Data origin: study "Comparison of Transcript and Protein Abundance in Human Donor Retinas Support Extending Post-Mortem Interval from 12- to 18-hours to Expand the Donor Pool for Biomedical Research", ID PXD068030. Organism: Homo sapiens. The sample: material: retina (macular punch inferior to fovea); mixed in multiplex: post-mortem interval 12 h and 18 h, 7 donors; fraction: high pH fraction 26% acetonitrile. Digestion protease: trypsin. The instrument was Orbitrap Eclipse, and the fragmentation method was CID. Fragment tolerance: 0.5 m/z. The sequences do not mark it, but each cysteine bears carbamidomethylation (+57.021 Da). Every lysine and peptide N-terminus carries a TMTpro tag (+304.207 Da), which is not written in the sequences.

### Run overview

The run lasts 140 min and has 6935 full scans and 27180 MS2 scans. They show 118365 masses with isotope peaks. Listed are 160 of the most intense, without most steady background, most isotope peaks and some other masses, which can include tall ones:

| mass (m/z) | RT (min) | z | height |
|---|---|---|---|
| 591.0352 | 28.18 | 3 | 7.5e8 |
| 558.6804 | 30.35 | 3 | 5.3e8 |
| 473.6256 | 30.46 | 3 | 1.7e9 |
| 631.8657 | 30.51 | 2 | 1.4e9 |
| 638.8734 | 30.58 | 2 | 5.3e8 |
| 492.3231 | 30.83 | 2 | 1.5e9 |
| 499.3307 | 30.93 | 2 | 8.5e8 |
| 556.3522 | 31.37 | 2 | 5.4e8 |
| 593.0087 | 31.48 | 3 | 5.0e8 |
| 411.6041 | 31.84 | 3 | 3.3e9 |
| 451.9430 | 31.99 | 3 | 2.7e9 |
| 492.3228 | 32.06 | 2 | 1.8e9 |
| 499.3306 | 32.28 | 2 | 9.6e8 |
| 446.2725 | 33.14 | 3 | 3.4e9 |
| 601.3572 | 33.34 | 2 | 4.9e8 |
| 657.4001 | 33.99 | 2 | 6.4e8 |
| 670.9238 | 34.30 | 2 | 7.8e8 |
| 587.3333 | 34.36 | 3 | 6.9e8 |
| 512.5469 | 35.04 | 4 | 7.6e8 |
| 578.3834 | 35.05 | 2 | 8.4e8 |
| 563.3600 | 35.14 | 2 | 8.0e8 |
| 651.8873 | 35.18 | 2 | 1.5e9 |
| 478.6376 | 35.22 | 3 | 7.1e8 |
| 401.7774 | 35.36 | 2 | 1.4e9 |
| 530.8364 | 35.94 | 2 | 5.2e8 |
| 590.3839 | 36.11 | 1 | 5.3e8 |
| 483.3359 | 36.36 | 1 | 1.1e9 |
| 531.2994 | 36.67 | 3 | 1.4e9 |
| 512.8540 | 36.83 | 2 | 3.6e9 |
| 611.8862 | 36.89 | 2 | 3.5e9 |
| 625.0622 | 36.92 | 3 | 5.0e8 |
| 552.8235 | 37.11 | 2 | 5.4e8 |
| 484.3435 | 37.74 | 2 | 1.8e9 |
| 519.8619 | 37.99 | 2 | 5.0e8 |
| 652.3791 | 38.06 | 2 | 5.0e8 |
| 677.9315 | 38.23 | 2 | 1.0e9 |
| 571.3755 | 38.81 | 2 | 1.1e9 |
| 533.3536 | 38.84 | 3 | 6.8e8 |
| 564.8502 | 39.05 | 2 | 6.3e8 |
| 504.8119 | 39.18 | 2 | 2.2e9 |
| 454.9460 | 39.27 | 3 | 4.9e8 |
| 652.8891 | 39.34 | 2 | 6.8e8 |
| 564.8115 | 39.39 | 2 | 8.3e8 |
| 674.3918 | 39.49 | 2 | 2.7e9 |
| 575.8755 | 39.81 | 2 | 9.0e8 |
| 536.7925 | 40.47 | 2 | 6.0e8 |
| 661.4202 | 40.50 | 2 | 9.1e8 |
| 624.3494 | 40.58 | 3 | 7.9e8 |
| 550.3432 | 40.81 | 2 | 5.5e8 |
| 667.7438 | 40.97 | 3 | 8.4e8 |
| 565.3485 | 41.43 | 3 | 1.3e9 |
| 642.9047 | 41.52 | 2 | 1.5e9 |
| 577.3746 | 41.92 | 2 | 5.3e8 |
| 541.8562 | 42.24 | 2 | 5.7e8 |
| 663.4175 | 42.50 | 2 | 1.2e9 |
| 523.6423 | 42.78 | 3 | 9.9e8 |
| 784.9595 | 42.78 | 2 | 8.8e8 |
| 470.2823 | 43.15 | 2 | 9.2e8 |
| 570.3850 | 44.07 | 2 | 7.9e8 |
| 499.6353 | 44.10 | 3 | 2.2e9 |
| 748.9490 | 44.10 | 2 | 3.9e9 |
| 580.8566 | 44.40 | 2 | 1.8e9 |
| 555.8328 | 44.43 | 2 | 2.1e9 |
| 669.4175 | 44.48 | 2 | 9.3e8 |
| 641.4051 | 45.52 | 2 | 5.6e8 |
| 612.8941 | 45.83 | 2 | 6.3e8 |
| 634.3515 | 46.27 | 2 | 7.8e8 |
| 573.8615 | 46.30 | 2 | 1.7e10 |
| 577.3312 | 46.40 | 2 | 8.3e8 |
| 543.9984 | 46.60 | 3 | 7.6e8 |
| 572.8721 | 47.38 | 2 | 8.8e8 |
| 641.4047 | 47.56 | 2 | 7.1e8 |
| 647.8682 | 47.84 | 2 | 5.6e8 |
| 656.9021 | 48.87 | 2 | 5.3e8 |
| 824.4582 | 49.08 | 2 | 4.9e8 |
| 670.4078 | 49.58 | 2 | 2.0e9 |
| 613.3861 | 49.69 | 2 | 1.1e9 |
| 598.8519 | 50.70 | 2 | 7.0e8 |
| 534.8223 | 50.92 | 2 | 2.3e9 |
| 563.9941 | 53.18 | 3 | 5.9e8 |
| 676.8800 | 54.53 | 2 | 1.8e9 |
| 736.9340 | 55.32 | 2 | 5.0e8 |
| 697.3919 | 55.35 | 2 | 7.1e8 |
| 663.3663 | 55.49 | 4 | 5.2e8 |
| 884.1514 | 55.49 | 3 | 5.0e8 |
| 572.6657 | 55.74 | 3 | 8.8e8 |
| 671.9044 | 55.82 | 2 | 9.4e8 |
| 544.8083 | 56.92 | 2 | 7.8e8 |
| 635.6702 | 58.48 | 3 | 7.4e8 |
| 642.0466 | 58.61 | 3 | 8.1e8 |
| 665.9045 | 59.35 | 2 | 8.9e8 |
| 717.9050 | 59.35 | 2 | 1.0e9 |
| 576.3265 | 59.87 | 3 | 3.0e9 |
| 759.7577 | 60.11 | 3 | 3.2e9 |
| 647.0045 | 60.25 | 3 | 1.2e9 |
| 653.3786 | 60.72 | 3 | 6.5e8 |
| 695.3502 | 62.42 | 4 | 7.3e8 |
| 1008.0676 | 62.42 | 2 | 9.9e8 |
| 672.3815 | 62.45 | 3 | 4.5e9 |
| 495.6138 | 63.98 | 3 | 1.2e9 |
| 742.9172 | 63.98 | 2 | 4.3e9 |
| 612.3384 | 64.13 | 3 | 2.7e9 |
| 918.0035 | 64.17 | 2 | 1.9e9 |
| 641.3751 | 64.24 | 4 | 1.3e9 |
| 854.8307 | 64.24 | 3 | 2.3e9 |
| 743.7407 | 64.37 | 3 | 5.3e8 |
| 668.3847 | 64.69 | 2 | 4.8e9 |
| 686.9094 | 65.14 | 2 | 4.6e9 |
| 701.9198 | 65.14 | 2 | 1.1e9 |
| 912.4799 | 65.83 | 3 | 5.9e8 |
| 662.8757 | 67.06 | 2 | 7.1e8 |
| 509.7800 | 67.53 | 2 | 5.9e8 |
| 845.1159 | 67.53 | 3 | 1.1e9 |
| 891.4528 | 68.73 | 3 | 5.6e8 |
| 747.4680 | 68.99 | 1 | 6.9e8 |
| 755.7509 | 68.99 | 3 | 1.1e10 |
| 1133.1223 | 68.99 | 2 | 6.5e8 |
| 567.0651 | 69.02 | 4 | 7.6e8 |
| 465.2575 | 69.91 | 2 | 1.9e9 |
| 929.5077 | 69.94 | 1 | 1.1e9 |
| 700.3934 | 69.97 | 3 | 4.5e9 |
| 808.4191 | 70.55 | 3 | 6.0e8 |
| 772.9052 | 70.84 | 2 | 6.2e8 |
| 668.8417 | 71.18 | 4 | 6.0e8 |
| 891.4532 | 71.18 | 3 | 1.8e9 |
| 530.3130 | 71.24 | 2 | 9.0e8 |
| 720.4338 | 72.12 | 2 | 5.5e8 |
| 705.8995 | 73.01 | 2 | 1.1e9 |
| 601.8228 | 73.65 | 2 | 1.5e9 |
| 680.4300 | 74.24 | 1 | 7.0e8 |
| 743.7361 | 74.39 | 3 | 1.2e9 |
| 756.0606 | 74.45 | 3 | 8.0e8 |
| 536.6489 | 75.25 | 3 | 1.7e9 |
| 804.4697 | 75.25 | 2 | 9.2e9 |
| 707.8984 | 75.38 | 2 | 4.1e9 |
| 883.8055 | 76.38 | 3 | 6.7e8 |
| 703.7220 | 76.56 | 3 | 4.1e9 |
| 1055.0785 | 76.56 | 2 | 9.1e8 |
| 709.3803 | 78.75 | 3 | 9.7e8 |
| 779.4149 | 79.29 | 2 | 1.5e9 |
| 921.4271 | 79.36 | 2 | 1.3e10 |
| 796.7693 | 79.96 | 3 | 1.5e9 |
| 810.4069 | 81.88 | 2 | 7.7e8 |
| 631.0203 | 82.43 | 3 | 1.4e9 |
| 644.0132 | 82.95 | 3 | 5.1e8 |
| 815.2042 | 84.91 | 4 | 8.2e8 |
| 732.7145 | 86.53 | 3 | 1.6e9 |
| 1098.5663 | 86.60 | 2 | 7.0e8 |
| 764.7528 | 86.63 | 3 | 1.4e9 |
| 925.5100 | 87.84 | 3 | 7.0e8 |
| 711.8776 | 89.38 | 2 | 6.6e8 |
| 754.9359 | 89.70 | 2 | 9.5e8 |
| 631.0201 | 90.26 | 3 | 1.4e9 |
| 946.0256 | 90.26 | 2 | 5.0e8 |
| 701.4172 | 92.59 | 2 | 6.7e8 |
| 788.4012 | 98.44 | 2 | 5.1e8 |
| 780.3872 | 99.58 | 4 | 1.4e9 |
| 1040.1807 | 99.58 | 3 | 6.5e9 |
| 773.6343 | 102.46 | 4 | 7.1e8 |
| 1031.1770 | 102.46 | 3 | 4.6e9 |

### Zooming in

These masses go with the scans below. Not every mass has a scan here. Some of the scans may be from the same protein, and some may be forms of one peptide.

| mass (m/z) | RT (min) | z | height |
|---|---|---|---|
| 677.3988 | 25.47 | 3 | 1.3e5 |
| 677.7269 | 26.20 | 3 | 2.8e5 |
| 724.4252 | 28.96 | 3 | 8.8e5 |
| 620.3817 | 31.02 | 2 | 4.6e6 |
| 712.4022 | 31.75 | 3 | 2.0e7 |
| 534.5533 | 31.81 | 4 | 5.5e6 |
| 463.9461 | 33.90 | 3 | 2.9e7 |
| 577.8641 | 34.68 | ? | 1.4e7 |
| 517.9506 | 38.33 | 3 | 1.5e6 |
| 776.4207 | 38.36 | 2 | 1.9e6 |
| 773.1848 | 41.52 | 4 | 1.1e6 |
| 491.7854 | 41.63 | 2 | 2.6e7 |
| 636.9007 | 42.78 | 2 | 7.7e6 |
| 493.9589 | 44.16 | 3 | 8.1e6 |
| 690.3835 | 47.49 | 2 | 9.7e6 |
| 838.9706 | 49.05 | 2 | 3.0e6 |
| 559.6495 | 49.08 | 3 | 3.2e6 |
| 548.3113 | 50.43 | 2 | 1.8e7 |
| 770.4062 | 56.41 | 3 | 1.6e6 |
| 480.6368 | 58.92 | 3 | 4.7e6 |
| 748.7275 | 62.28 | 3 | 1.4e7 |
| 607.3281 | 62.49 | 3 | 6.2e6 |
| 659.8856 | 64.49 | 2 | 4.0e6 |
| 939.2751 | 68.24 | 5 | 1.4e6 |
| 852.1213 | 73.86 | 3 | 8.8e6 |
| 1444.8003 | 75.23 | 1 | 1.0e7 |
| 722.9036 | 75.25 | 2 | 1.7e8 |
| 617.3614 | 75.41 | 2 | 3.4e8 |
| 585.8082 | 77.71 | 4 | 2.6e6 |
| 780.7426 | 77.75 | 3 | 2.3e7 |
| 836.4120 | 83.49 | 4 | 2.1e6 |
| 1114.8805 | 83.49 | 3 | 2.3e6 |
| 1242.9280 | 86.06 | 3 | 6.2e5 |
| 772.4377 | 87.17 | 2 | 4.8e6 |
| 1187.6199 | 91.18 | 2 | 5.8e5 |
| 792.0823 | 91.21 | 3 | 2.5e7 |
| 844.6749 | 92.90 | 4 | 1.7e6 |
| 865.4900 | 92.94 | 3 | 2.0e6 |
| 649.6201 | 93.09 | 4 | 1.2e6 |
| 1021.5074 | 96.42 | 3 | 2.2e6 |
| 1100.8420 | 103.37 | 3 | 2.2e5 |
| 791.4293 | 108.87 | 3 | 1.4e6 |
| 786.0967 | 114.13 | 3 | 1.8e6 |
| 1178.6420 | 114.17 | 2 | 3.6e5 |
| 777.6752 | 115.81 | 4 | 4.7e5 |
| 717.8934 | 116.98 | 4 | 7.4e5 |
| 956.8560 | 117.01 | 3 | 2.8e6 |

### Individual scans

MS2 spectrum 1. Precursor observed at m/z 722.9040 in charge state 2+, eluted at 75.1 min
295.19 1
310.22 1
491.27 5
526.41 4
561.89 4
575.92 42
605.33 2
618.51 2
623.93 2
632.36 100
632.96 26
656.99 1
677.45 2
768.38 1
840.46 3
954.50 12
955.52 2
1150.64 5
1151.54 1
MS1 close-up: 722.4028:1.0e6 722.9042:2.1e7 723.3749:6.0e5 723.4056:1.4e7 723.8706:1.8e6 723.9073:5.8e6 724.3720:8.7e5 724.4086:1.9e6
Ion assignments: 295.19 (y2 +IY), 491.27 (y4 +PV), 605.33 (y5 +N), 768.38 (y6 +Y), 677.45 (b4), 840.46 (b5 +Y), 954.50 (b6 +N), 1150.64 (b8 +PV), 955.52 (b6 isotope), 1151.54 (b8 isotope)
Top candidate: SATIYNPVIY (0.90)

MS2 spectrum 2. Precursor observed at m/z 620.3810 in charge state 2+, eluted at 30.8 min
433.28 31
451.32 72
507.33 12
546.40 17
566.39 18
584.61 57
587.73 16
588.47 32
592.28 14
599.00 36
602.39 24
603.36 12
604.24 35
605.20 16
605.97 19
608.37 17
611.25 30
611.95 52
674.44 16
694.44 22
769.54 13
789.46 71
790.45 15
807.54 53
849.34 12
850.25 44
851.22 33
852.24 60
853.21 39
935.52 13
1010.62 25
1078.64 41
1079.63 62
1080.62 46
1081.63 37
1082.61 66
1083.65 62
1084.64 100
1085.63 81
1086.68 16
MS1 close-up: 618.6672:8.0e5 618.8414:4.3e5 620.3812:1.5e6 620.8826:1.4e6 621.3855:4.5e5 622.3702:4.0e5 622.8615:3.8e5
Ion assignments: 451.32 (y1 +K), 566.39 (y2 +D), 694.44 (y4 +GA), 546.40 (b3 +AVA), 674.44 (b5 +GA), 789.46 (b6 +D), 611.25 (parent-H2O++), 790.45 (b6 isotope)
Top candidate: AVAGADK (0.90)

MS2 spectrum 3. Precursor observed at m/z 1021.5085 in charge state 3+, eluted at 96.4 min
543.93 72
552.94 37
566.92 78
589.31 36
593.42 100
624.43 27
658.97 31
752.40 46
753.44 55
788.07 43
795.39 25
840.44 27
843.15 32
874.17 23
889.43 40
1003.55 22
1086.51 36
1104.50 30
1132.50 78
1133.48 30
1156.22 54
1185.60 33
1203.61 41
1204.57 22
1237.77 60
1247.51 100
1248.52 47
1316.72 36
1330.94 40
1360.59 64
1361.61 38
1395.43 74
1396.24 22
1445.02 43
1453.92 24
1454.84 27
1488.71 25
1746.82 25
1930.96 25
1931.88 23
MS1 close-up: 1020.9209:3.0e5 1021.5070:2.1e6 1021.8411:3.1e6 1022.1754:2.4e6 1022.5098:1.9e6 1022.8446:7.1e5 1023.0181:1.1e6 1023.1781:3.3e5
Ion assignments: 589.31 (y4), 752.40 (y5 +Y), 889.43 (y6 +H), 1132.50 (y9 +GGE), 566.92 (y9++), 1247.51 (y10 +D), 1360.59 (y11 +I), 788.07 (y13++ +TL), 1746.82 (y15 +GD), 874.17 (y15++), 753.44 (b4), 840.44 (b5 +S), 1003.55 (b6 +Y), 1104.50 (b7 +T), 552.94 (b7++), 1203.61 (b8 +V), 1316.72 (b9 +L), 1488.71 (b11 +GD), 795.39 (b12++ +T), 1930.96 (b15 +LID), 1156.22 (b19++), 1237.77 (b20++ +Y), 1330.94 (b21++ +W), 1395.43 (b22++ +E), 1445.02 (b23++ +V), 1086.51 (b7-H2O), 1185.60 (b8-H2O), 843.15 (b13-H2O++), 624.43 (b3 or y10++), 1133.48 (y9 isotope), 1204.57 (b8 isotope), 1248.52 (y10 isotope), 1361.61 (y11 isotope), 1931.88 (b15 isotope)
Top candidate: FTAESYTVLGDTLIDGGEHYWEVR (0.99)

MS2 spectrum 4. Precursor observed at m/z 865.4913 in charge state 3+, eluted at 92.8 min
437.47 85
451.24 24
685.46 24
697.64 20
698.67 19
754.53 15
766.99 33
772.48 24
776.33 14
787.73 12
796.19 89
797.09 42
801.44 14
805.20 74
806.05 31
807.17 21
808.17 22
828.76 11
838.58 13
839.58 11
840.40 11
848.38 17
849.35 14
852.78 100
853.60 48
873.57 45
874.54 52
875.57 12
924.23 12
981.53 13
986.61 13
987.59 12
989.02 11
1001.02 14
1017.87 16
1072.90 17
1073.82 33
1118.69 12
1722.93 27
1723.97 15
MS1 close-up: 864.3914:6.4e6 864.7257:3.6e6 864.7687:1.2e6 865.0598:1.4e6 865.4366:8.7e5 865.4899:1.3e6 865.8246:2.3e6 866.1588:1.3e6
Ion assignments: 451.24 (y1 +K), 776.33 (y4 +PEV), 873.57 (y5 +P), 437.47 (y5++), 986.61 (y6 +L), 1073.82 (y16++), 697.64 (b10++), 754.53 (b11++ +N), 805.20 (b12++ +T), 1072.90 (b17++), 796.19 (b12-H2O++)
Top candidate: SGLVVEEDLFNTLPPEVK (0.90)

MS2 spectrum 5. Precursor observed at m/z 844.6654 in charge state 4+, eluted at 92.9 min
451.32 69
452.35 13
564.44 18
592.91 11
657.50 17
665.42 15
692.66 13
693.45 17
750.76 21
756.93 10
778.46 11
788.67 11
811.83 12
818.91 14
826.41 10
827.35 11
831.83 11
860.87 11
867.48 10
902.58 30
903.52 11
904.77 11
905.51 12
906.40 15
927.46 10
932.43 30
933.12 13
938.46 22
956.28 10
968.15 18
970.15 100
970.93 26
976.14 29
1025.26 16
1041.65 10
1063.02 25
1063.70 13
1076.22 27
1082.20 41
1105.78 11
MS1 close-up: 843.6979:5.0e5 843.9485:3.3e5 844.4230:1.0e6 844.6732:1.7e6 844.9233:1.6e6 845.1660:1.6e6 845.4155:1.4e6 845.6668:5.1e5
Ion assignments: 451.32 (y1 +K), 564.44 (y2 +L), 665.42 (y3 +T), 932.43 (y13++), 927.46 (b5), 902.58 (b13++), 968.15 (b14++ +M), 1041.65 (b15++ +F), 1105.78 (b16++ +Q), 778.46 (y4-H2O), 452.35 (y1 isotope)
Top candidate: YEDSQQEEAQYGAMFQEQLMTLK (0.60)

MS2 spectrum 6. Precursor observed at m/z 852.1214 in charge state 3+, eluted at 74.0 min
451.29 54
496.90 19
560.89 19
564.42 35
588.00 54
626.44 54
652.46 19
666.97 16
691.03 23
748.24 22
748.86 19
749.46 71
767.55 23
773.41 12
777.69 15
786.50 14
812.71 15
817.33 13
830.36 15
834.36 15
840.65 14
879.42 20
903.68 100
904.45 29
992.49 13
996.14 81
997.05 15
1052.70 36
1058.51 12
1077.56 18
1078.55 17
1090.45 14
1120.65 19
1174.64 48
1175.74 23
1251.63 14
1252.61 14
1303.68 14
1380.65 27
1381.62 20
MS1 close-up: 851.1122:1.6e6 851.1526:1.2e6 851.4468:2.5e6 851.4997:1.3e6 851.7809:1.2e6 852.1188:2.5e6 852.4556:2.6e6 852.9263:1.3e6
Ion assignments: 451.29 (y1 +K), 564.42 (y2 +L), 749.46 (y4 +NA), 1077.56 (y7 +DNV), 1174.64 (y8 +P), 588.00 (y8++), 1303.68 (y9 +E), 652.46 (y9++), 879.42 (b5), 992.49 (b6 +L), 496.90 (b6++), 1120.65 (b7 +Q), 560.89 (b7++), 1251.63 (b8 +M), 626.44 (b8++), 1380.65 (b9 +E), 691.03 (b9++), 903.68 (b13++), 1052.70 (b16++ +NAL), 773.41 (y11-NH3++ or y11-H2O++), 996.14 (y15++ or b15++), 1175.74 (y8 isotope), 1381.62 (b9 isotope)
Top candidate: VCSEVLQMEPDNVNALK (0.99)

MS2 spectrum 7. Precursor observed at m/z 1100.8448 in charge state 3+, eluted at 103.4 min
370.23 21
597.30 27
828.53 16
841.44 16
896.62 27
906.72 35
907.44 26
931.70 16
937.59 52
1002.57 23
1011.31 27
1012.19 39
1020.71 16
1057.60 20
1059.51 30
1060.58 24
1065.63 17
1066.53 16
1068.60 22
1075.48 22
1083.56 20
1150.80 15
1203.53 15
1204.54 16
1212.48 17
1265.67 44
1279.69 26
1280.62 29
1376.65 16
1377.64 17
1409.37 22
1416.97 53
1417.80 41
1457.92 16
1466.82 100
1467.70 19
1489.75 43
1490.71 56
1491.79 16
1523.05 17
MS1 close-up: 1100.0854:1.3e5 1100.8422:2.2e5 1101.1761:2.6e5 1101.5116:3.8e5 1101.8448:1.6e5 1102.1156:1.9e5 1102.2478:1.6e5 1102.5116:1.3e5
Ion assignments: 370.23 (y3 +LTH), 896.62 (y8), 1059.51 (y9 +Y), 1279.69 (y11 +GY), 906.72 (y16++), 1020.71 (y18++ +DI), 597.30 (b2 +YE), 841.44 (b4 +PF), 1075.48 (b6 +SF), 1376.65 (b9 +ADD), 1489.75 (b10 +I), 931.70 (b14++), 1523.05 (b24++), 1204.54 (y10-H2O), 1057.60 (b6-H2O), 1002.57 (b15-H2O++), 1416.97 (b22++ or y25++), 1060.58 (y9 isotope), 1377.64 (b9 isotope)
Top candidate: YEPFSFADDIGSNNCGYYDLQAVLTH (0.90)

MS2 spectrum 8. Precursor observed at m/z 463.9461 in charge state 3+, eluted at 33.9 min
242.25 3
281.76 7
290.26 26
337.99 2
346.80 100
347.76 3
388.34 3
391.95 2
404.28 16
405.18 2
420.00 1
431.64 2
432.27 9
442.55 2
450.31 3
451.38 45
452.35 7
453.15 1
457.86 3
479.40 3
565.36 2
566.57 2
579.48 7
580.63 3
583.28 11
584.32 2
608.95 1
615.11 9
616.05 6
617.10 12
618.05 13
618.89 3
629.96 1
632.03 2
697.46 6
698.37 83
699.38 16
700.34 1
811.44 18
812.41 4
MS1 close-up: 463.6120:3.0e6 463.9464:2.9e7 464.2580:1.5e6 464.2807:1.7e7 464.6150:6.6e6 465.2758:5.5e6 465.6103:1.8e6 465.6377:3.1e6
Ion assignments: 451.38 (y1 +K), 697.46 (b4)
Top candidate: FSASIEK (0.80)

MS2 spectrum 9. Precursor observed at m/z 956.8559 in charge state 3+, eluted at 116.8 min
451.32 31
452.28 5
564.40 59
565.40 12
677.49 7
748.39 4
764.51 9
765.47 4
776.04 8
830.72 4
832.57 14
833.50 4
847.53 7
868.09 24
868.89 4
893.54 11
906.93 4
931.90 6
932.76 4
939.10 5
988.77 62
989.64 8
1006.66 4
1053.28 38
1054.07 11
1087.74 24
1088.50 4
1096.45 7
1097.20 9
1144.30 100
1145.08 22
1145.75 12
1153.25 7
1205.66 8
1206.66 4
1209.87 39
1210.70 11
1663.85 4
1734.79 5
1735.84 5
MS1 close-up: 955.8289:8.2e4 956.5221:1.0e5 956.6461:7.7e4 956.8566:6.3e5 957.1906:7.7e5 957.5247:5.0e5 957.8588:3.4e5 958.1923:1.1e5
Ion assignments: 451.32 (y1 +K), 564.40 (y2 +L), 677.49 (y3 +I), 764.51 (y4 +S), 893.54 (y5 +E), 1006.66 (y6 +L), 748.39 (b4), 847.53 (b5 +V), 776.04 (b11++), 1734.79 (b13 +LA), 868.09 (b13++), 931.90 (b14++ +Q), 988.77 (b15++ +L), 1053.28 (b16++ +E), 1096.45 (b17++ +S), 1153.25 (b18++ +I), 1209.87 (b19++ +L), 1087.74 (b17-H2O++), 1144.30 (b18-H2O++), 832.57 (b12++ or y12++), 1205.66 (b8 or y8), 452.28 (y1 isotope), 565.40 (y2 isotope), 765.47 (y4 isotope), 1735.84 (b13 isotope)
Top candidate: NEAEVINMSEELAQLESILK (0.99)

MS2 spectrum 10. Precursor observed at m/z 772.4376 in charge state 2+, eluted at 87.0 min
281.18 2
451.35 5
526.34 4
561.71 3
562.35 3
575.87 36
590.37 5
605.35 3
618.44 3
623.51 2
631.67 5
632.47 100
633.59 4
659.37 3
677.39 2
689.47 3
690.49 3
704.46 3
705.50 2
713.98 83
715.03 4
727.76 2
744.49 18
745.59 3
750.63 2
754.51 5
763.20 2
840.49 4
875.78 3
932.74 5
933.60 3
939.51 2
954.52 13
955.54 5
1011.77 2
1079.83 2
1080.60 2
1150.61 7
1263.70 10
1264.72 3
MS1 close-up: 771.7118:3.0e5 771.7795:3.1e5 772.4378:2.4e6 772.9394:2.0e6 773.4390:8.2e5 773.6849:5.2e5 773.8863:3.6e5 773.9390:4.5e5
Compared with scan 1, this peptide measures about 99.07 Da heavier. The peaks in common include scan 1's b4, b5, b6 and b8. Shifted by that mass: scan 1's y4 to 590.37 (y5 here), y5 to 704.46 (y6 here).
Ion assignments: 281.18 (y2 +YV), 590.37 (y5 +PVI), 704.46 (y6 +N), 677.39 (b4), 840.49 (b5 +Y), 954.52 (b6 +N), 1150.61 (b8 +PV), 1263.70 (b9 +I), 659.37 (b4-H2O), 955.54 (b6 isotope), 1264.72 (b9 isotope)
Top candidate: SATIYNPVIYV (0.90)

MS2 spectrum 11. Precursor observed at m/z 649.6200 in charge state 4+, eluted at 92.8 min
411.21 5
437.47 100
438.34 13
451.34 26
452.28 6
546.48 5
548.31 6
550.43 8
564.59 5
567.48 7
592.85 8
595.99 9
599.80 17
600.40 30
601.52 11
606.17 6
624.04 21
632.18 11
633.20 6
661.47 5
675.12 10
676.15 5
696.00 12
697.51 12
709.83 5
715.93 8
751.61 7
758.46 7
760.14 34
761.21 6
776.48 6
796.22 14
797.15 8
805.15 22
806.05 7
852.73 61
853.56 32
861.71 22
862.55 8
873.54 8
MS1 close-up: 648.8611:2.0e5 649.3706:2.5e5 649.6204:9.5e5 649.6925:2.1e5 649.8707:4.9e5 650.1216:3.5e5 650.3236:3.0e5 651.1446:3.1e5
Ion assignments: 451.34 (y1 +K), 550.43 (y2 +V), 776.48 (y4 +PE), 873.54 (y5 +P), 437.47 (y5++), 675.12 (y9++), 624.04 (b9++), 697.51 (b10++ +F), 805.15 (b12++ +NT), 861.71 (b13++ +L), 758.46 (y4-H2O), 796.22 (b12-H2O++), 852.73 (b13-H2O++), 452.28 (y1 isotope)
Top candidate: SGLVVEEDLFNTLPPEVK at M+1 (0.99)

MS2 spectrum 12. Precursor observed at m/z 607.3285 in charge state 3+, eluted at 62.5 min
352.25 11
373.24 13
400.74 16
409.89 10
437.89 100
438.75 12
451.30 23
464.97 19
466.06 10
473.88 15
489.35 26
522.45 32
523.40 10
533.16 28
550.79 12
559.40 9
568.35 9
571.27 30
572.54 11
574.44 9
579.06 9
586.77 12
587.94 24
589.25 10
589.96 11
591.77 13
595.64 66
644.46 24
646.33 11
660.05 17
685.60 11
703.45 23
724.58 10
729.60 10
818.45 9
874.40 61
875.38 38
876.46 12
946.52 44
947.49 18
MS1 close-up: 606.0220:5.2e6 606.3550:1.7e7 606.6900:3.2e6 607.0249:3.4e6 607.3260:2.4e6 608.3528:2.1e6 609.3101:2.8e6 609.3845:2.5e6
Ion assignments: 373.24 (y3 +TPR), 533.16 (y4 +C), 646.33 (y5 +I), 874.40 (y7 +PM), 437.89 (y7++), 559.40 (y9++ +DQ), 489.35 (b2 +AI), 703.45 (b4 +LT), 818.45 (b5 +D), 946.52 (b6 +Q), 473.88 (b6++), 522.45 (b7++ +P), 587.94 (b8++ +M), 644.46 (b9++ +I), 724.58 (b10++ +C), 574.44 (a3), 875.38 (y7 isotope), 947.49 (b6 isotope)
Top candidate: AILTDQPMICTPR (0.99)

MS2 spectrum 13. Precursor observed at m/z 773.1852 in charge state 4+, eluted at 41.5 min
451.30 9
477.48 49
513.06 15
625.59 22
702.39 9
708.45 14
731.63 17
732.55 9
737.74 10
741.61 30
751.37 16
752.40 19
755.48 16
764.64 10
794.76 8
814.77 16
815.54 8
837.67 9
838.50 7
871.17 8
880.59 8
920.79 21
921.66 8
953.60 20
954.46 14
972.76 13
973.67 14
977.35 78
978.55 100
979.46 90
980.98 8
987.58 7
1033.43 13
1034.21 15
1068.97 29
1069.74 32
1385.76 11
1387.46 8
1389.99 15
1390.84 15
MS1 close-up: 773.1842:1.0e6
Ion assignments: 451.30 (y1 +K), 814.77 (y8++), 920.79 (y10++ +PD), 1033.43 (y12++ +PQ), 1068.97 (y13++ +A), 737.74 (b1 +K), 953.60 (b3 +TD), 477.48 (b3++), 513.06 (b4++ +A), 625.59 (b6++ +PQ), 731.63 (b8++ +PD), 708.45 (b11+++ +VKE), 751.37 (y14+++ or b12+++), 954.46 (b3 isotope)
Top candidate: KTDAPQPDVKEEEEEK at M+1 (0.99)

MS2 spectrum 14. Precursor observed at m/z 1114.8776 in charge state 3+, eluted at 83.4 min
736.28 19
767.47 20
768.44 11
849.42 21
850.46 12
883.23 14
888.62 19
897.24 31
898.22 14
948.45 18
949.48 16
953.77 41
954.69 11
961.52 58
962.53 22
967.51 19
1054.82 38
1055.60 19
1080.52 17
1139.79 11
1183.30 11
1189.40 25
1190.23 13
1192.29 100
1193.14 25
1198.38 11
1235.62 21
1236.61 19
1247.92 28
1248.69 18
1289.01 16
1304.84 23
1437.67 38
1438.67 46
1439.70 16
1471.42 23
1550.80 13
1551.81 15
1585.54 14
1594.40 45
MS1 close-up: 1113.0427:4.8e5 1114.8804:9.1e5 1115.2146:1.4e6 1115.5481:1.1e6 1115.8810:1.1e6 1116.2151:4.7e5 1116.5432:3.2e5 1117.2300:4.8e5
Ion assignments: 736.28 (y6), 849.42 (y7 +L), 948.45 (y8 +V), 1235.62 (y11 +TSV), 1437.67 (y13 +SD), 1550.80 (y14 +I), 1289.01 (y23++), 767.47 (b4), 967.51 (b6 +AE), 1080.52 (b7 +L), 897.24 (b13++), 953.77 (b14++ +I), 1054.82 (b16++ +SD), 1198.38 (b19++ +TSV), 1247.92 (b20++ +V), 1139.79 (b18-H2O++), 768.44 (b4 isotope), 850.46 (y7 isotope), 1236.61 (y11 isotope), 1551.81 (y14 isotope)
Top candidate: ALYDAELSQMQTHISDTSVVLSMDNNR (0.90)

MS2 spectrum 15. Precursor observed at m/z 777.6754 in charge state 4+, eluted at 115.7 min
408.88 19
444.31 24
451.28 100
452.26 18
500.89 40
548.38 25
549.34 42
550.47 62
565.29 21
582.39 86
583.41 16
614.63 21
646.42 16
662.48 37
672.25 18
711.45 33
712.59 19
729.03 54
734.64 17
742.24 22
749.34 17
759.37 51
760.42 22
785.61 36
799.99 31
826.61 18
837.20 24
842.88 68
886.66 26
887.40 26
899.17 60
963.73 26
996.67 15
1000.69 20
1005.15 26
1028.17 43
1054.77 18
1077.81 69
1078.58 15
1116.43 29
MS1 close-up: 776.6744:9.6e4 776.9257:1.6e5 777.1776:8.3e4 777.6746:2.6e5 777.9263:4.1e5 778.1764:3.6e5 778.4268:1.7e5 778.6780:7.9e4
Ion assignments: 451.28 (y1 +K), 582.39 (y2 +M), 711.45 (y3 +E), 826.61 (y11++), 1005.15 (y14++ +EDI), 1054.77 (y15++ +V), 408.88 (b5++), 887.40 (b6 +A), 1000.69 (b7 +L), 729.03 (b11++), 785.61 (b12++ +I), 842.88 (b13++ +N), 899.17 (b14++ +L), 963.73 (b15++ +E), 1028.17 (b16++ +E), 1077.81 (b17++ +V), 565.29 (y2-NH3), 452.26 (y1 isotope), 583.41 (y2 isotope), 712.59 (y3 isotope)
Top candidate: VNINAALVEDIINLEEVNEEMK (0.90)

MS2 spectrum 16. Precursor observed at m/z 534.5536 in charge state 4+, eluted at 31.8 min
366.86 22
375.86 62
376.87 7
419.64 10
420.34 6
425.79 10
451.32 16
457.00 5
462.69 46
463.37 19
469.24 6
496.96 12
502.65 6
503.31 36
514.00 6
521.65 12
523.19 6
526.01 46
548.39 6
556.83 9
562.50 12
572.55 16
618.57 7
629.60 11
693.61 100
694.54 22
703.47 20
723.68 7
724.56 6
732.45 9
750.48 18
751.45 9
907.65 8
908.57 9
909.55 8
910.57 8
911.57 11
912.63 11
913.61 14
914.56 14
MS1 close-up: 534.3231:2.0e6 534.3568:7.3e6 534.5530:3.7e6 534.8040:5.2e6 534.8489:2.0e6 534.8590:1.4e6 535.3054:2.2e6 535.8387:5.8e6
Ion assignments: 451.32 (y1 +K), 750.48 (y4 +PDS), 375.86 (y4++), 496.96 (y6++ +NQ), 462.69 (b3++ +KAD), 572.55 (b5++ +GY), 629.60 (b6++ +N), 693.61 (b7++ +Q), 732.45 (y4-H2O), 751.45 (y4 isotope)
Top candidate: KADGYNQPDSK (0.95)

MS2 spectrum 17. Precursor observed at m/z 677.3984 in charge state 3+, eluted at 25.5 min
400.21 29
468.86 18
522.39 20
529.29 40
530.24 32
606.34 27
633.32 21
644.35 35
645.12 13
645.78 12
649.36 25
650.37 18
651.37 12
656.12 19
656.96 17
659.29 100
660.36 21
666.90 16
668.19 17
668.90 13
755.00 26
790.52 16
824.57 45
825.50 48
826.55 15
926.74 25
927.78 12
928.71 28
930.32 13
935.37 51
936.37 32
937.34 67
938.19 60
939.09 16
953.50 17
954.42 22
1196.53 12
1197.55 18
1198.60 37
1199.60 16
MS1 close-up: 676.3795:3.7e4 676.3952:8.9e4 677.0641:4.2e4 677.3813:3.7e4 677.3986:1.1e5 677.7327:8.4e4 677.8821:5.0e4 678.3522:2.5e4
Ion assignments: 522.39 (y2 +AK), 468.86 (b3++ +KQA), 755.00 (b8++), 790.52 (b9++ +A), 633.32 (b6++ or y3-H2O)
Top candidate: KQATNNNEAK (0.90)

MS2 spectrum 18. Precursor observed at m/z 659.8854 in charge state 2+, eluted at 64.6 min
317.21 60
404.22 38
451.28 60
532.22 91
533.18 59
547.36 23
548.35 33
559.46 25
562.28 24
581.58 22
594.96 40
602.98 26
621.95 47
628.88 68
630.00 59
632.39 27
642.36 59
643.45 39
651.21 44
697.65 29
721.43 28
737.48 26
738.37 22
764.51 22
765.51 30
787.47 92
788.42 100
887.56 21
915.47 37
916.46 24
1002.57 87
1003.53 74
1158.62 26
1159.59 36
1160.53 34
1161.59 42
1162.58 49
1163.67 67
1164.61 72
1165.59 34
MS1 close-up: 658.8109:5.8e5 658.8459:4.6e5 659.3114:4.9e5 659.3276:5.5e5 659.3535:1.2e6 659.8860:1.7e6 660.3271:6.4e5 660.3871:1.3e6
Ion assignments: 317.21 (y3 +AAR), 787.47 (y7), 915.47 (y8 +Q), 404.22 (b1 +V), 532.22 (b2 +Q), 887.56 (b5 +ELL), 1002.57 (b6 +D), 651.21 (parent-H2O++), 916.46 (y8 isotope)
Top candidate: VQELLDAAR (0.95)

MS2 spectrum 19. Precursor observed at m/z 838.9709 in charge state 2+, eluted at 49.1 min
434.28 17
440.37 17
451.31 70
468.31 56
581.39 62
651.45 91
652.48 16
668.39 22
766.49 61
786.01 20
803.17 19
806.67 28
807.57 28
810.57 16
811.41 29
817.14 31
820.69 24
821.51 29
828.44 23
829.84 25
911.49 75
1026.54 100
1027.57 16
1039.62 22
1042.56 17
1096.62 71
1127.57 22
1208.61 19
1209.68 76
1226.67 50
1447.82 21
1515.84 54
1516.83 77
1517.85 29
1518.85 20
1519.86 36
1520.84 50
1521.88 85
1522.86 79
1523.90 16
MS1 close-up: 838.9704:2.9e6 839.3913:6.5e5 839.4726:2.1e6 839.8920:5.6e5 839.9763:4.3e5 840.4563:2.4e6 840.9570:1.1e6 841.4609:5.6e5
Ion assignments: 451.31 (y1 +K), 651.45 (y3 +TV), 766.49 (y4 +D), 1039.62 (y7 +GTD), 1096.62 (y8 +G), 1209.68 (y9 +L), 468.31 (b1 +Y), 581.39 (b2 +L), 911.49 (b6), 1026.54 (b7 +D), 1127.57 (b8 +T), 1226.67 (b9 +V), 434.28 (y1-NH3), 1208.61 (b9-H2O), 440.37 (a1), 829.84 (parent-H2O++), 652.48 (y3 isotope), 1027.57 (b7 isotope)
Top candidate: YLGGTDDTVK (0.99)

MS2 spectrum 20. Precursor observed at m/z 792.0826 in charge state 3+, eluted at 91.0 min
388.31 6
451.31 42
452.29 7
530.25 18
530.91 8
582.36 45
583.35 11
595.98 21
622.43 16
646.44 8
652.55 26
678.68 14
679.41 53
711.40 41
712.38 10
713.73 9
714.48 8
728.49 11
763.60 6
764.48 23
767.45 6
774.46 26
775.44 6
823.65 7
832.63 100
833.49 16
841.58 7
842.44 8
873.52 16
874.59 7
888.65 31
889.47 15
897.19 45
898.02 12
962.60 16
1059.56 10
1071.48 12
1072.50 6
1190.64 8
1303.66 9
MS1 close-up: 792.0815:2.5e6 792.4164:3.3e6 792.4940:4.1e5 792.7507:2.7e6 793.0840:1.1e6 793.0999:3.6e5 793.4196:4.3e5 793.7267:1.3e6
Ion assignments: 451.31 (y1 +K), 582.36 (y2 +M), 711.40 (y3 +E), 842.44 (y4 +M), 1071.48 (y6 +DN), 646.44 (b3 +EVL), 774.46 (b4 +Q), 873.52 (b5 +V), 1059.56 (b7 +GE), 530.25 (b7++), 1190.64 (b8 +M), 595.98 (b8++), 1303.66 (b9 +I), 652.55 (b9++), 832.63 (b12++ +DNM), 897.19 (b13++ +E), 962.60 (b14++ +M), 823.65 (b12-H2O++), 452.29 (y1 isotope), 583.35 (y2 isotope), 712.38 (y3 isotope), 775.44 (b4 isotope), 874.59 (b5 isotope), 1072.50 (y6 isotope)
Top candidate: EVLQVGEMIDNMEMK (0.99)

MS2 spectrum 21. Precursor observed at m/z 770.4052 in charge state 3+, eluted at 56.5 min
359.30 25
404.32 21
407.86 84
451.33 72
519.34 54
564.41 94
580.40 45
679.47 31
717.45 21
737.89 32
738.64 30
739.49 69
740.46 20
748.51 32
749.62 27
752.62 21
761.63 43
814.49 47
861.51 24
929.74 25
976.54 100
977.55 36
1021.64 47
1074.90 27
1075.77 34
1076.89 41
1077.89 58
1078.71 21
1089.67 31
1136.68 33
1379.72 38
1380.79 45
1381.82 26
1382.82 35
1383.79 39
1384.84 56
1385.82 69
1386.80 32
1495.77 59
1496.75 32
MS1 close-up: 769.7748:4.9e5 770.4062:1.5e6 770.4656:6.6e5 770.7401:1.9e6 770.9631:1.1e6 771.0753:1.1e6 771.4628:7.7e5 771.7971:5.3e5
Ion assignments: 451.33 (y1 +K), 580.40 (y2 +E), 717.45 (y3 +H), 359.30 (y3++), 814.49 (y4 +P), 407.86 (y4++), 739.49 (b4), 1380.79 (b9), 1495.77 (b10 +D), 748.51 (b10++), 929.74 (b13++ or y5), 740.46 (b4 isotope), 1381.82 (b9 isotope), 1496.75 (b10 isotope)
Top candidate: YGTLPQTWEDPHEK (0.85)

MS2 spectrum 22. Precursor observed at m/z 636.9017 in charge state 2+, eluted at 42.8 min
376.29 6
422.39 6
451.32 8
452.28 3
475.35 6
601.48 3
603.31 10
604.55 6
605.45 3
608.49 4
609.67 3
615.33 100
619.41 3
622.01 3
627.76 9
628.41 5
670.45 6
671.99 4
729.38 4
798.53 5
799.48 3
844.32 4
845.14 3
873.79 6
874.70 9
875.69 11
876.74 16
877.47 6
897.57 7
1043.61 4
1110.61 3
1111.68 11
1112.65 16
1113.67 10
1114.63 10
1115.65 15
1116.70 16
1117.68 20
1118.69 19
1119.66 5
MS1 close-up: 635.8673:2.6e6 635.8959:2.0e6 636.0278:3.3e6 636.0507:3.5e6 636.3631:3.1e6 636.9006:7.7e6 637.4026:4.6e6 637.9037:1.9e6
Ion assignments: 670.45 (y6), 798.53 (y7 +Q), 897.57 (y8 +V), 376.29 (b1 +A), 475.35 (b2 +V), 603.31 (b3 +Q), 799.48 (b5 +PV), 627.76 (parent-H2O++)
Top candidate: AVQPVLVSR (0.90)

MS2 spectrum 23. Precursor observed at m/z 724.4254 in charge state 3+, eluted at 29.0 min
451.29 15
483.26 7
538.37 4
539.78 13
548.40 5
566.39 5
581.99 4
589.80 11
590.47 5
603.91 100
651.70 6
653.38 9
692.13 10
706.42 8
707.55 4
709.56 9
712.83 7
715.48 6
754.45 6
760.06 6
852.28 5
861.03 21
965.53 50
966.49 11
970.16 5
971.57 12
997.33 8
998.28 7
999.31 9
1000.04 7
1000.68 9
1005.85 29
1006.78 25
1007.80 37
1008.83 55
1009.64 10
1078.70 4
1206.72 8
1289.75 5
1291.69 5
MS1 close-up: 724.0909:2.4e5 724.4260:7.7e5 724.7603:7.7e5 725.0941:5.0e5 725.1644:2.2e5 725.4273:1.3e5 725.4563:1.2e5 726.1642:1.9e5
Ion assignments: 451.29 (y1 +K), 566.39 (y2 +D), 653.38 (y3 +S), 754.45 (y4 +T), 965.53 (y6 +PN), 483.26 (y6++), 1078.70 (b4), 539.78 (b4++), 1206.72 (b5 +Q), 603.91 (b5++), 760.06 (b8++ +PNT), 861.03 (b10++ +SD), 548.40 (y2-H2O), 538.37 (y7-H2O++), 709.56 (b7++ or a1), 966.49 (y6 isotope)
Top candidate: KVNQQPNTSDK (0.99)

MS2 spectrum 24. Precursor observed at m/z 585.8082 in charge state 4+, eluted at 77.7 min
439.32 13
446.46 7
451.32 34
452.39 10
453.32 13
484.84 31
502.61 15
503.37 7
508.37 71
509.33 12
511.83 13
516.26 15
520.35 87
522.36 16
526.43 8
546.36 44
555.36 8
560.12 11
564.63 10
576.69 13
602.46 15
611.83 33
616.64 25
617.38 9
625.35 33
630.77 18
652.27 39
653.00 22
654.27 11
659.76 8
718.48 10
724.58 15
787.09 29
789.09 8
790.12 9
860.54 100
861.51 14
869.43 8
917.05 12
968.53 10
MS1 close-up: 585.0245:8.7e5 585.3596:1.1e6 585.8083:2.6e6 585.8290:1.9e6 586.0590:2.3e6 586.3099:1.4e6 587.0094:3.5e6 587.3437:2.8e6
Ion assignments: 451.32 (y1 +K), 508.37 (y2 +G), 453.32 (y5++ +HFL), 546.36 (y6++ +W), 659.76 (y8++ +QV), 724.58 (y9++ +E), 789.09 (y10++ +E), 526.43 (y10+++), 625.35 (b8++), 718.48 (b9++ +W), 787.09 (b10++ +H), 860.54 (b11++ +F), 917.05 (b12++ +L), 617.38 (b3-H2O), 452.39 (y1 isotope), 509.33 (y2 isotope)
Top candidate: ESNEEEQVWHFLGK (0.99)

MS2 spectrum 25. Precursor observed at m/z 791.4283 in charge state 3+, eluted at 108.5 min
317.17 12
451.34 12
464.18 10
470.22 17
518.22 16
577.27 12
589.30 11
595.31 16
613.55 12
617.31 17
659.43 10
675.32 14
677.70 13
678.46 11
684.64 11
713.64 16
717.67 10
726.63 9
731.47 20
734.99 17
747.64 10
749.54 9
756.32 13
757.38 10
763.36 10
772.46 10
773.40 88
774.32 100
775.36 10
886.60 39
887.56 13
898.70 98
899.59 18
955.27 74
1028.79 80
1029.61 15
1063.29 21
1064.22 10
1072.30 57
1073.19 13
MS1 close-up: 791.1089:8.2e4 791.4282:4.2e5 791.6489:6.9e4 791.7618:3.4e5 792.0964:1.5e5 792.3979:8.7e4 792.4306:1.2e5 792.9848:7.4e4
Ion assignments: 317.17 (y3 +SPN), 464.18 (y4 +M[Oxidation]), 577.27 (y5 +L), 659.43 (b3 +LQL), 772.46 (b4 +L), 886.60 (b5 +N), 713.64 (b10++), 898.70 (b13++ +EQI), 955.27 (b14++ +L), 1028.79 (b15++ +M[Oxidation]), 1072.30 (b16++ +S), 1063.29 (b16-H2O++), 887.56 (b5 isotope)
Top candidate: LQLLNPEIEAEQILM[Oxidation]SPN (0.90)

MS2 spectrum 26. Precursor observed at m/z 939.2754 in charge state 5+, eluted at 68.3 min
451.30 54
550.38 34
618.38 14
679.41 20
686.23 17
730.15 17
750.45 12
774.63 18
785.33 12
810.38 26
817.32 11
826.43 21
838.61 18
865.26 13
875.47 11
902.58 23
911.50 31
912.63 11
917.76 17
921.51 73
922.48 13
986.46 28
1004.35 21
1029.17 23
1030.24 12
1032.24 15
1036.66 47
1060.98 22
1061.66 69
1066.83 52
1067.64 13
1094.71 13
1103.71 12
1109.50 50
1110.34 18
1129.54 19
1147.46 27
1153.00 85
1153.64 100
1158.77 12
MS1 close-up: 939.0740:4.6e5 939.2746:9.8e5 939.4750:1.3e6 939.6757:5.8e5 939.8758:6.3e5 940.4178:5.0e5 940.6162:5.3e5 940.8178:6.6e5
Ion assignments: 451.30 (y1 +K), 550.38 (y2 +V), 679.41 (y3 +E), 750.45 (y4 +A), 618.38 (y8++), 774.63 (b11++), 838.61 (b12++ +Q), 902.58 (b13++ +Q), 1094.71 (b16++ +QQQ), 1158.77 (b17++ +Q), 911.50 (b5-H2O), 912.63 (b5-H2O isotope)
Top candidate: TQHEEFVTSLAQQQQQQQQQQQQLQMPQMEAEVK at M+1 (0.85)

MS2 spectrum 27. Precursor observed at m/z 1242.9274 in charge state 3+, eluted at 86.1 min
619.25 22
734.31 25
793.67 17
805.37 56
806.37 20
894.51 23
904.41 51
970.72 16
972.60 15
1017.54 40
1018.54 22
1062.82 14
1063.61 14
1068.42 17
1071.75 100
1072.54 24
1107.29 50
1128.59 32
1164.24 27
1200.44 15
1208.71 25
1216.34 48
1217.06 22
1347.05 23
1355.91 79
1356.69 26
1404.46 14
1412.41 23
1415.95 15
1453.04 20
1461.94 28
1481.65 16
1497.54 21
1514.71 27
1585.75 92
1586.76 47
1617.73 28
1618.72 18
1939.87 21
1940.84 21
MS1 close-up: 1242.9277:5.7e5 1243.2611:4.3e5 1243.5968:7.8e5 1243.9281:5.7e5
Ion assignments: 619.25 (y5), 734.31 (y6 +D), 805.37 (y7 +A), 904.41 (y8 +V), 1017.54 (y9 +I), 1617.73 (y15), 894.51 (y17++ +AV), 972.60 (y19++ +GV), 1071.75 (y21++ +PT), 1107.29 (y22++ +A), 1164.24 (y23++ +N), 1068.42 (b8), 1514.71 (b12), 1585.75 (b13 +A), 1939.87 (b17), 970.72 (b17++), 1355.91 (b25++), 1412.41 (b26++ +I), 1461.94 (b27++ +V), 806.37 (y7 isotope), 1018.54 (y9 isotope), 1586.76 (b13 isotope), 1618.72 (y15 isotope), 1940.84 (b17 isotope)
Top candidate: FGSNGEGN[Deamidated]GQFNAPTGVAVDSNGNIIVADWGNSR (0.45); or FGSN[Deamidated]GEGNGQFNAPTGVAVDSNGNIIVADWGNSR (0.35)
Localization is not certain.

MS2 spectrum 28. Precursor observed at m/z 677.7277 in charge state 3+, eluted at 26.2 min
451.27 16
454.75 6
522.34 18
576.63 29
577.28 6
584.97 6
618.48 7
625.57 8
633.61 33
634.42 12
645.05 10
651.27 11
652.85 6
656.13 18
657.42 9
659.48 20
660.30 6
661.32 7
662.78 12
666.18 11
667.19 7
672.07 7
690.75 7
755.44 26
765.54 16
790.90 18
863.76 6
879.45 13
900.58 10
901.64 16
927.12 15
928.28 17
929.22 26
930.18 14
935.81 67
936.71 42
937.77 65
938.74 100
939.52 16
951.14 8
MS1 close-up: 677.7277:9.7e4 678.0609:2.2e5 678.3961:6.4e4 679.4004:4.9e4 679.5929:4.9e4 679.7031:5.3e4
Relative to scan 17, this peptide measures about 0.99 Da heavier. Recurring here: scan 17's b8++, b9++ and y2.
Ion assignments: 451.27 (y1 +K), 522.34 (y2 +A), 651.27 (y3 +E), 765.54 (y4 +N), 879.45 (y5 +N), 633.61 (b6++), 690.75 (b7++ +N), 755.44 (b8++ +E), 790.90 (b9++ +A)
Top candidate: KQATN[Deamidated]NNEAK (0.75); or KQATNN[Deamidated]NEAK (0.10); or KQ[Deamidated]ATNNNEAK (0.10)
Localization is not certain.

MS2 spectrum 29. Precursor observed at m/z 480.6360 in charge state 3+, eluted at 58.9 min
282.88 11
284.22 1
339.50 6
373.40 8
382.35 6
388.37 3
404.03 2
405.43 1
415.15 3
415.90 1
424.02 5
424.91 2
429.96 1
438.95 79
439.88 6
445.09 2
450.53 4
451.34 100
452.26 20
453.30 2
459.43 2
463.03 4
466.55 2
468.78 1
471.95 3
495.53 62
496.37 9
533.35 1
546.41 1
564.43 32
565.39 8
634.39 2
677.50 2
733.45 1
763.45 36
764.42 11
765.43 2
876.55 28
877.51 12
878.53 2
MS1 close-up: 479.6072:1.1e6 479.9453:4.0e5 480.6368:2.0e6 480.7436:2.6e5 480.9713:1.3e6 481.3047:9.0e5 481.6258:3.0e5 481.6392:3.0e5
Ion assignments: 451.34 (y1 +K), 564.43 (y2 +L), 763.45 (y4 +QA), 382.35 (y4++), 495.53 (b6++), 373.40 (y4-H2O++), 282.88 (y2++ or b2++), 438.95 (y5++ or b5++), 876.55 (y5 or b5), 452.26 (y1 isotope), 565.39 (y2 isotope), 764.42 (y4 isotope)
Top candidate: QMLQALK (0.45); or EVTELIK (0.05)
More than one peptide fits the precursor and some of the fragments.

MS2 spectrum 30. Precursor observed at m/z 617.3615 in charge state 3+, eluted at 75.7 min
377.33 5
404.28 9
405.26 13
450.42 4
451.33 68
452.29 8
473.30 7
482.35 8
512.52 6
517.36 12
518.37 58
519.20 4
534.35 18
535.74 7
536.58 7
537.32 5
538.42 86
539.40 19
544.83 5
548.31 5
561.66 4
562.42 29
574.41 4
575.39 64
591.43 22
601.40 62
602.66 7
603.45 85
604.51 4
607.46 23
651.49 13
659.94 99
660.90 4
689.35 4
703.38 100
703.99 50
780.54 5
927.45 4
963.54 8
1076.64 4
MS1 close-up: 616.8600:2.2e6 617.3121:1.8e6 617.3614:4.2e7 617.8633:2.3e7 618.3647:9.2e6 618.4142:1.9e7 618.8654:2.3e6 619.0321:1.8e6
Ion assignments: none made
Top candidate: no confident match

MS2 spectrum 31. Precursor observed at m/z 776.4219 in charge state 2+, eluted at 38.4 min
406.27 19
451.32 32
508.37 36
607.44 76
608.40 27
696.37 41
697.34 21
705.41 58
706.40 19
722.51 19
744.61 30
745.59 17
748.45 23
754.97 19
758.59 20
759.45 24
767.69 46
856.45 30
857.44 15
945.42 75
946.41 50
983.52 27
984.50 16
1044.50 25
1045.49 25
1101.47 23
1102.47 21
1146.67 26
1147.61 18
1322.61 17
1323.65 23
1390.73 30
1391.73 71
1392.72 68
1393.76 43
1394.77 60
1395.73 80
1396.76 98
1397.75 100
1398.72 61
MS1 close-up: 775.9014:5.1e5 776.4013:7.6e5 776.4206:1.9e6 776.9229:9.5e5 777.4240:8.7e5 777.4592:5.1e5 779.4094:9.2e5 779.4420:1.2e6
Ion assignments: 451.32 (y1 +K), 508.37 (y2 +G), 607.44 (y3 +V), 722.51 (y4 +D), 983.52 (y6 +TC), 1146.67 (y7 +Y), 406.27 (b1 +T), 945.42 (b5), 1044.50 (b6 +V), 1101.47 (b7 +G), 705.41 (y4-NH3), 767.69 (parent-H2O++), 608.40 (y3 isotope), 706.40 (y4-NH3 isotope), 946.41 (b5 isotope), 984.50 (y6 isotope), 1147.61 (y7 isotope)
Top candidate: TYTCDVGK (0.99)

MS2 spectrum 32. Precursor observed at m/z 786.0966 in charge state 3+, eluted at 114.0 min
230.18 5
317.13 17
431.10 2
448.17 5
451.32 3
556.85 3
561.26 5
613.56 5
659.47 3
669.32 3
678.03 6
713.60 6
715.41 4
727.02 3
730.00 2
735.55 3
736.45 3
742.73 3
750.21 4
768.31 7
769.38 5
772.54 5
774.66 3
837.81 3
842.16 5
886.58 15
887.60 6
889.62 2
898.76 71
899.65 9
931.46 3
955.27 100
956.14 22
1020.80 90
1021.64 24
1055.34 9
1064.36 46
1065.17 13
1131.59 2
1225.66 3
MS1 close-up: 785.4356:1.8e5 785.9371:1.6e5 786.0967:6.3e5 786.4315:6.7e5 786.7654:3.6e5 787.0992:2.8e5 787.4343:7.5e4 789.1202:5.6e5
Relative to scan 25, the neutral mass is about 16.00 Da lighter. Recurring here: scan 25's b3, b4, b5, b10++, b13++, b14++ and y3. Shifted by that mass, divided by the ion's charge: scan 25's b15++ to 1020.80, b16++ to 1064.36, y4 to 448.17, y5 to 561.26.
Ion assignments: 230.18 (y2 +PN), 317.13 (y3 +S), 448.17 (y4 +M), 561.26 (y5 +L), 931.46 (y8 +EQI), 1131.59 (y10 +EA), 659.47 (b3 +LQL), 772.54 (b4 +L), 886.58 (b5 +N), 1225.66 (b8 +PEI), 678.03 (b9++ +E), 713.60 (b10++ +A), 842.16 (b12++ +EQ), 898.76 (b13++ +I), 955.27 (b14++ +L), 1020.80 (b15++ +M), 1064.36 (b16++ +S), 431.10 (y4-NH3), 889.62 (b13-H2O++), 1055.34 (b16-H2O++), 887.60 (b5 isotope)
Top candidate: LQLLNPEIEAEQILMSPN (0.90)

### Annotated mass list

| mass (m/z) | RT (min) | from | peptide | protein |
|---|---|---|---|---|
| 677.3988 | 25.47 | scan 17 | KQATNNNEAK | RDH10 |
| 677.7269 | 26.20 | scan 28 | KQATN[Deamidated]NNEAK (site uncertain) | RDH10 |
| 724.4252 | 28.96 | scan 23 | KVNQQPNTSDK | USP14 |
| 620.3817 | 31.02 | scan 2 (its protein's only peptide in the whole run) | AVAGADK | ERF (rests on one peptide) |
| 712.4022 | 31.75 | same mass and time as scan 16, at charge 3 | KADGYNQPDSK | HNRNPR (or a close relative) |
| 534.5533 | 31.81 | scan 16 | KADGYNQPDSK | HNRNPR (or a close relative) |
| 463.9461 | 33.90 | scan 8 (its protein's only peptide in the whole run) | FSASIEK (uncertain) | SETD2, if the peptide is right (rests on one peptide) |
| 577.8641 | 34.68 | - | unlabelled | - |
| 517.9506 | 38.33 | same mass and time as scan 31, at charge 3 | TYTCDVGK | RDH10 |
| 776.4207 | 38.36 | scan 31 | TYTCDVGK | RDH10 |
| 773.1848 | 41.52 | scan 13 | KTDAPQPDVKEEEEEK at M+1 | CANX |
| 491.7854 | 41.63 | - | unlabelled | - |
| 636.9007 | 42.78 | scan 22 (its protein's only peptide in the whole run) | AVQPVLVSR | LPCAT2 (rests on one peptide) |
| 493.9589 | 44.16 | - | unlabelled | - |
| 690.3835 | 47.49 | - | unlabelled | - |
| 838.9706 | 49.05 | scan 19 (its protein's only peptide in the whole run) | YLGGTDDTVK | CES1 (rests on one peptide) |
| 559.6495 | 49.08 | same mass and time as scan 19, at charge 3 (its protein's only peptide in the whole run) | YLGGTDDTVK | CES1 (rests on one peptide) |
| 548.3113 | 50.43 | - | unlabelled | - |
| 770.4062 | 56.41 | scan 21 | YGTLPQTWEDPHEK | PPA2 |
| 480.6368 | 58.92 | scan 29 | QMLQALK (only a guess) | FSD1, if the peptide is right |
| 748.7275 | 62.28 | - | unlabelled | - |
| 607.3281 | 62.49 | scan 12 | AILTDQPMICTPR | RDH10 |
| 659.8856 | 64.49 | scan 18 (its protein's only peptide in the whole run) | VQELLDAAR | LRSAM1 (rests on one peptide) |
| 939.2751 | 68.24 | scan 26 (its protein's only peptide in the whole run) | TQHEEFVTSLAQQQQQQQQQQQQLQMPQMEAEVK at M+1 | CHERP (rests on one peptide) |
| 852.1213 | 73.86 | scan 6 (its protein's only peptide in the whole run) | VCSEVLQMEPDNVNALK | DNAJC3 (rests on one peptide) |
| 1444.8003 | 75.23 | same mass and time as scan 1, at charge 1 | SATIYNPVIY | OPN1MW2 (or a close relative) |
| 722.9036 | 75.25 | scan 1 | SATIYNPVIY | OPN1MW2 (or a close relative) |
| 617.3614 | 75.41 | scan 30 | unlabelled | - |
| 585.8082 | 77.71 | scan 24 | ESNEEEQVWHFLGK | PPA2 |
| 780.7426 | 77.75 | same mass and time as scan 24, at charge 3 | ESNEEEQVWHFLGK | PPA2 |
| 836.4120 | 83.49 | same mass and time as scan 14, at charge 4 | ALYDAELSQMQTHISDTSVVLSMDNNR | KRT6A (or a close relative), a contaminant |
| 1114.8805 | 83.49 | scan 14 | ALYDAELSQMQTHISDTSVVLSMDNNR | KRT6A (or a close relative), a contaminant |
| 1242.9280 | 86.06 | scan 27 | FGSNGEGN[Deamidated]GQFNAPTGVAVDSNGNIIVADWGNSR (only a guess) | TRIM2, if the peptide is right |
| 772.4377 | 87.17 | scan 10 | SATIYNPVIYV | OPN1MW2 (or a close relative) |
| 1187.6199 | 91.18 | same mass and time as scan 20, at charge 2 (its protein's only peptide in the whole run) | EVLQVGEMIDNMEMK | RGS9BP (rests on one peptide) |
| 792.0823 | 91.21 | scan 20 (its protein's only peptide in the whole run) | EVLQVGEMIDNMEMK | RGS9BP (rests on one peptide) |
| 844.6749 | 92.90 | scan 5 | YEDSQQEEAQYGAMFQEQLMTLK (uncertain) | NUMA1, if the peptide is right |
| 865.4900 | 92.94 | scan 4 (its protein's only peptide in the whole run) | SGLVVEEDLFNTLPPEVK | LRRC8A (rests on one peptide) |
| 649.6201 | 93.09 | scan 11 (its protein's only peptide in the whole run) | SGLVVEEDLFNTLPPEVK at M+1 | LRRC8A (rests on one peptide) |
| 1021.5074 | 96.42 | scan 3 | FTAESYTVLGDTLIDGGEHYWEVR | FSD1 |
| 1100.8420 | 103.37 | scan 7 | YEPFSFADDIGSNNCGYYDLQAVLTH | USP14 |
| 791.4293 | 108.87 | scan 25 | LQLLNPEIEAEQILM[Oxidation]SPN | NUP210 |
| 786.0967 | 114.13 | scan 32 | LQLLNPEIEAEQILMSPN | NUP210 |
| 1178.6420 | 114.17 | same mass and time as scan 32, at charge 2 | LQLLNPEIEAEQILMSPN | NUP210 |
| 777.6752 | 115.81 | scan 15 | VNINAALVEDIINLEEVNEEMK | MRRF |
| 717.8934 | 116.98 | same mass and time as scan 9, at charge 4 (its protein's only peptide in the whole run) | NEAEVINMSEELAQLESILK | FRYL (rests on one peptide) |
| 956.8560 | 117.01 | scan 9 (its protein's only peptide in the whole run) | NEAEVINMSEELAQLESILK | FRYL (rests on one peptide) |

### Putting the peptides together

- Scans 1 and 10: 2 peptides of Medium-wave-sensitive opsin 2 (OPN1MW2, P0DN77). These scans cover residues 313-323 of its 364 residues. Each could also come from a close relative.
- Scans 7 and 23: 2 peptides of Ubiquitin carboxyl-terminal hydrolase 14 (USP14, P54578). These scans cover residues 381-391 and 401-426 of its 494 residues.
- Scans 12, 17, 28 and 31: 3 peptides of Retinol dehydrogenase 10 (RDH10, Q8IZV5). These scans cover residues 114-121, 279-291 and 329-338 of its 341 residues.
- Scans 21 and 24: 2 peptides of Inorganic pyrophosphatase 2, mitochondrial (PPA2, Q9H2U2). These scans cover residues 142-155 and 321-334 of its 334 residues.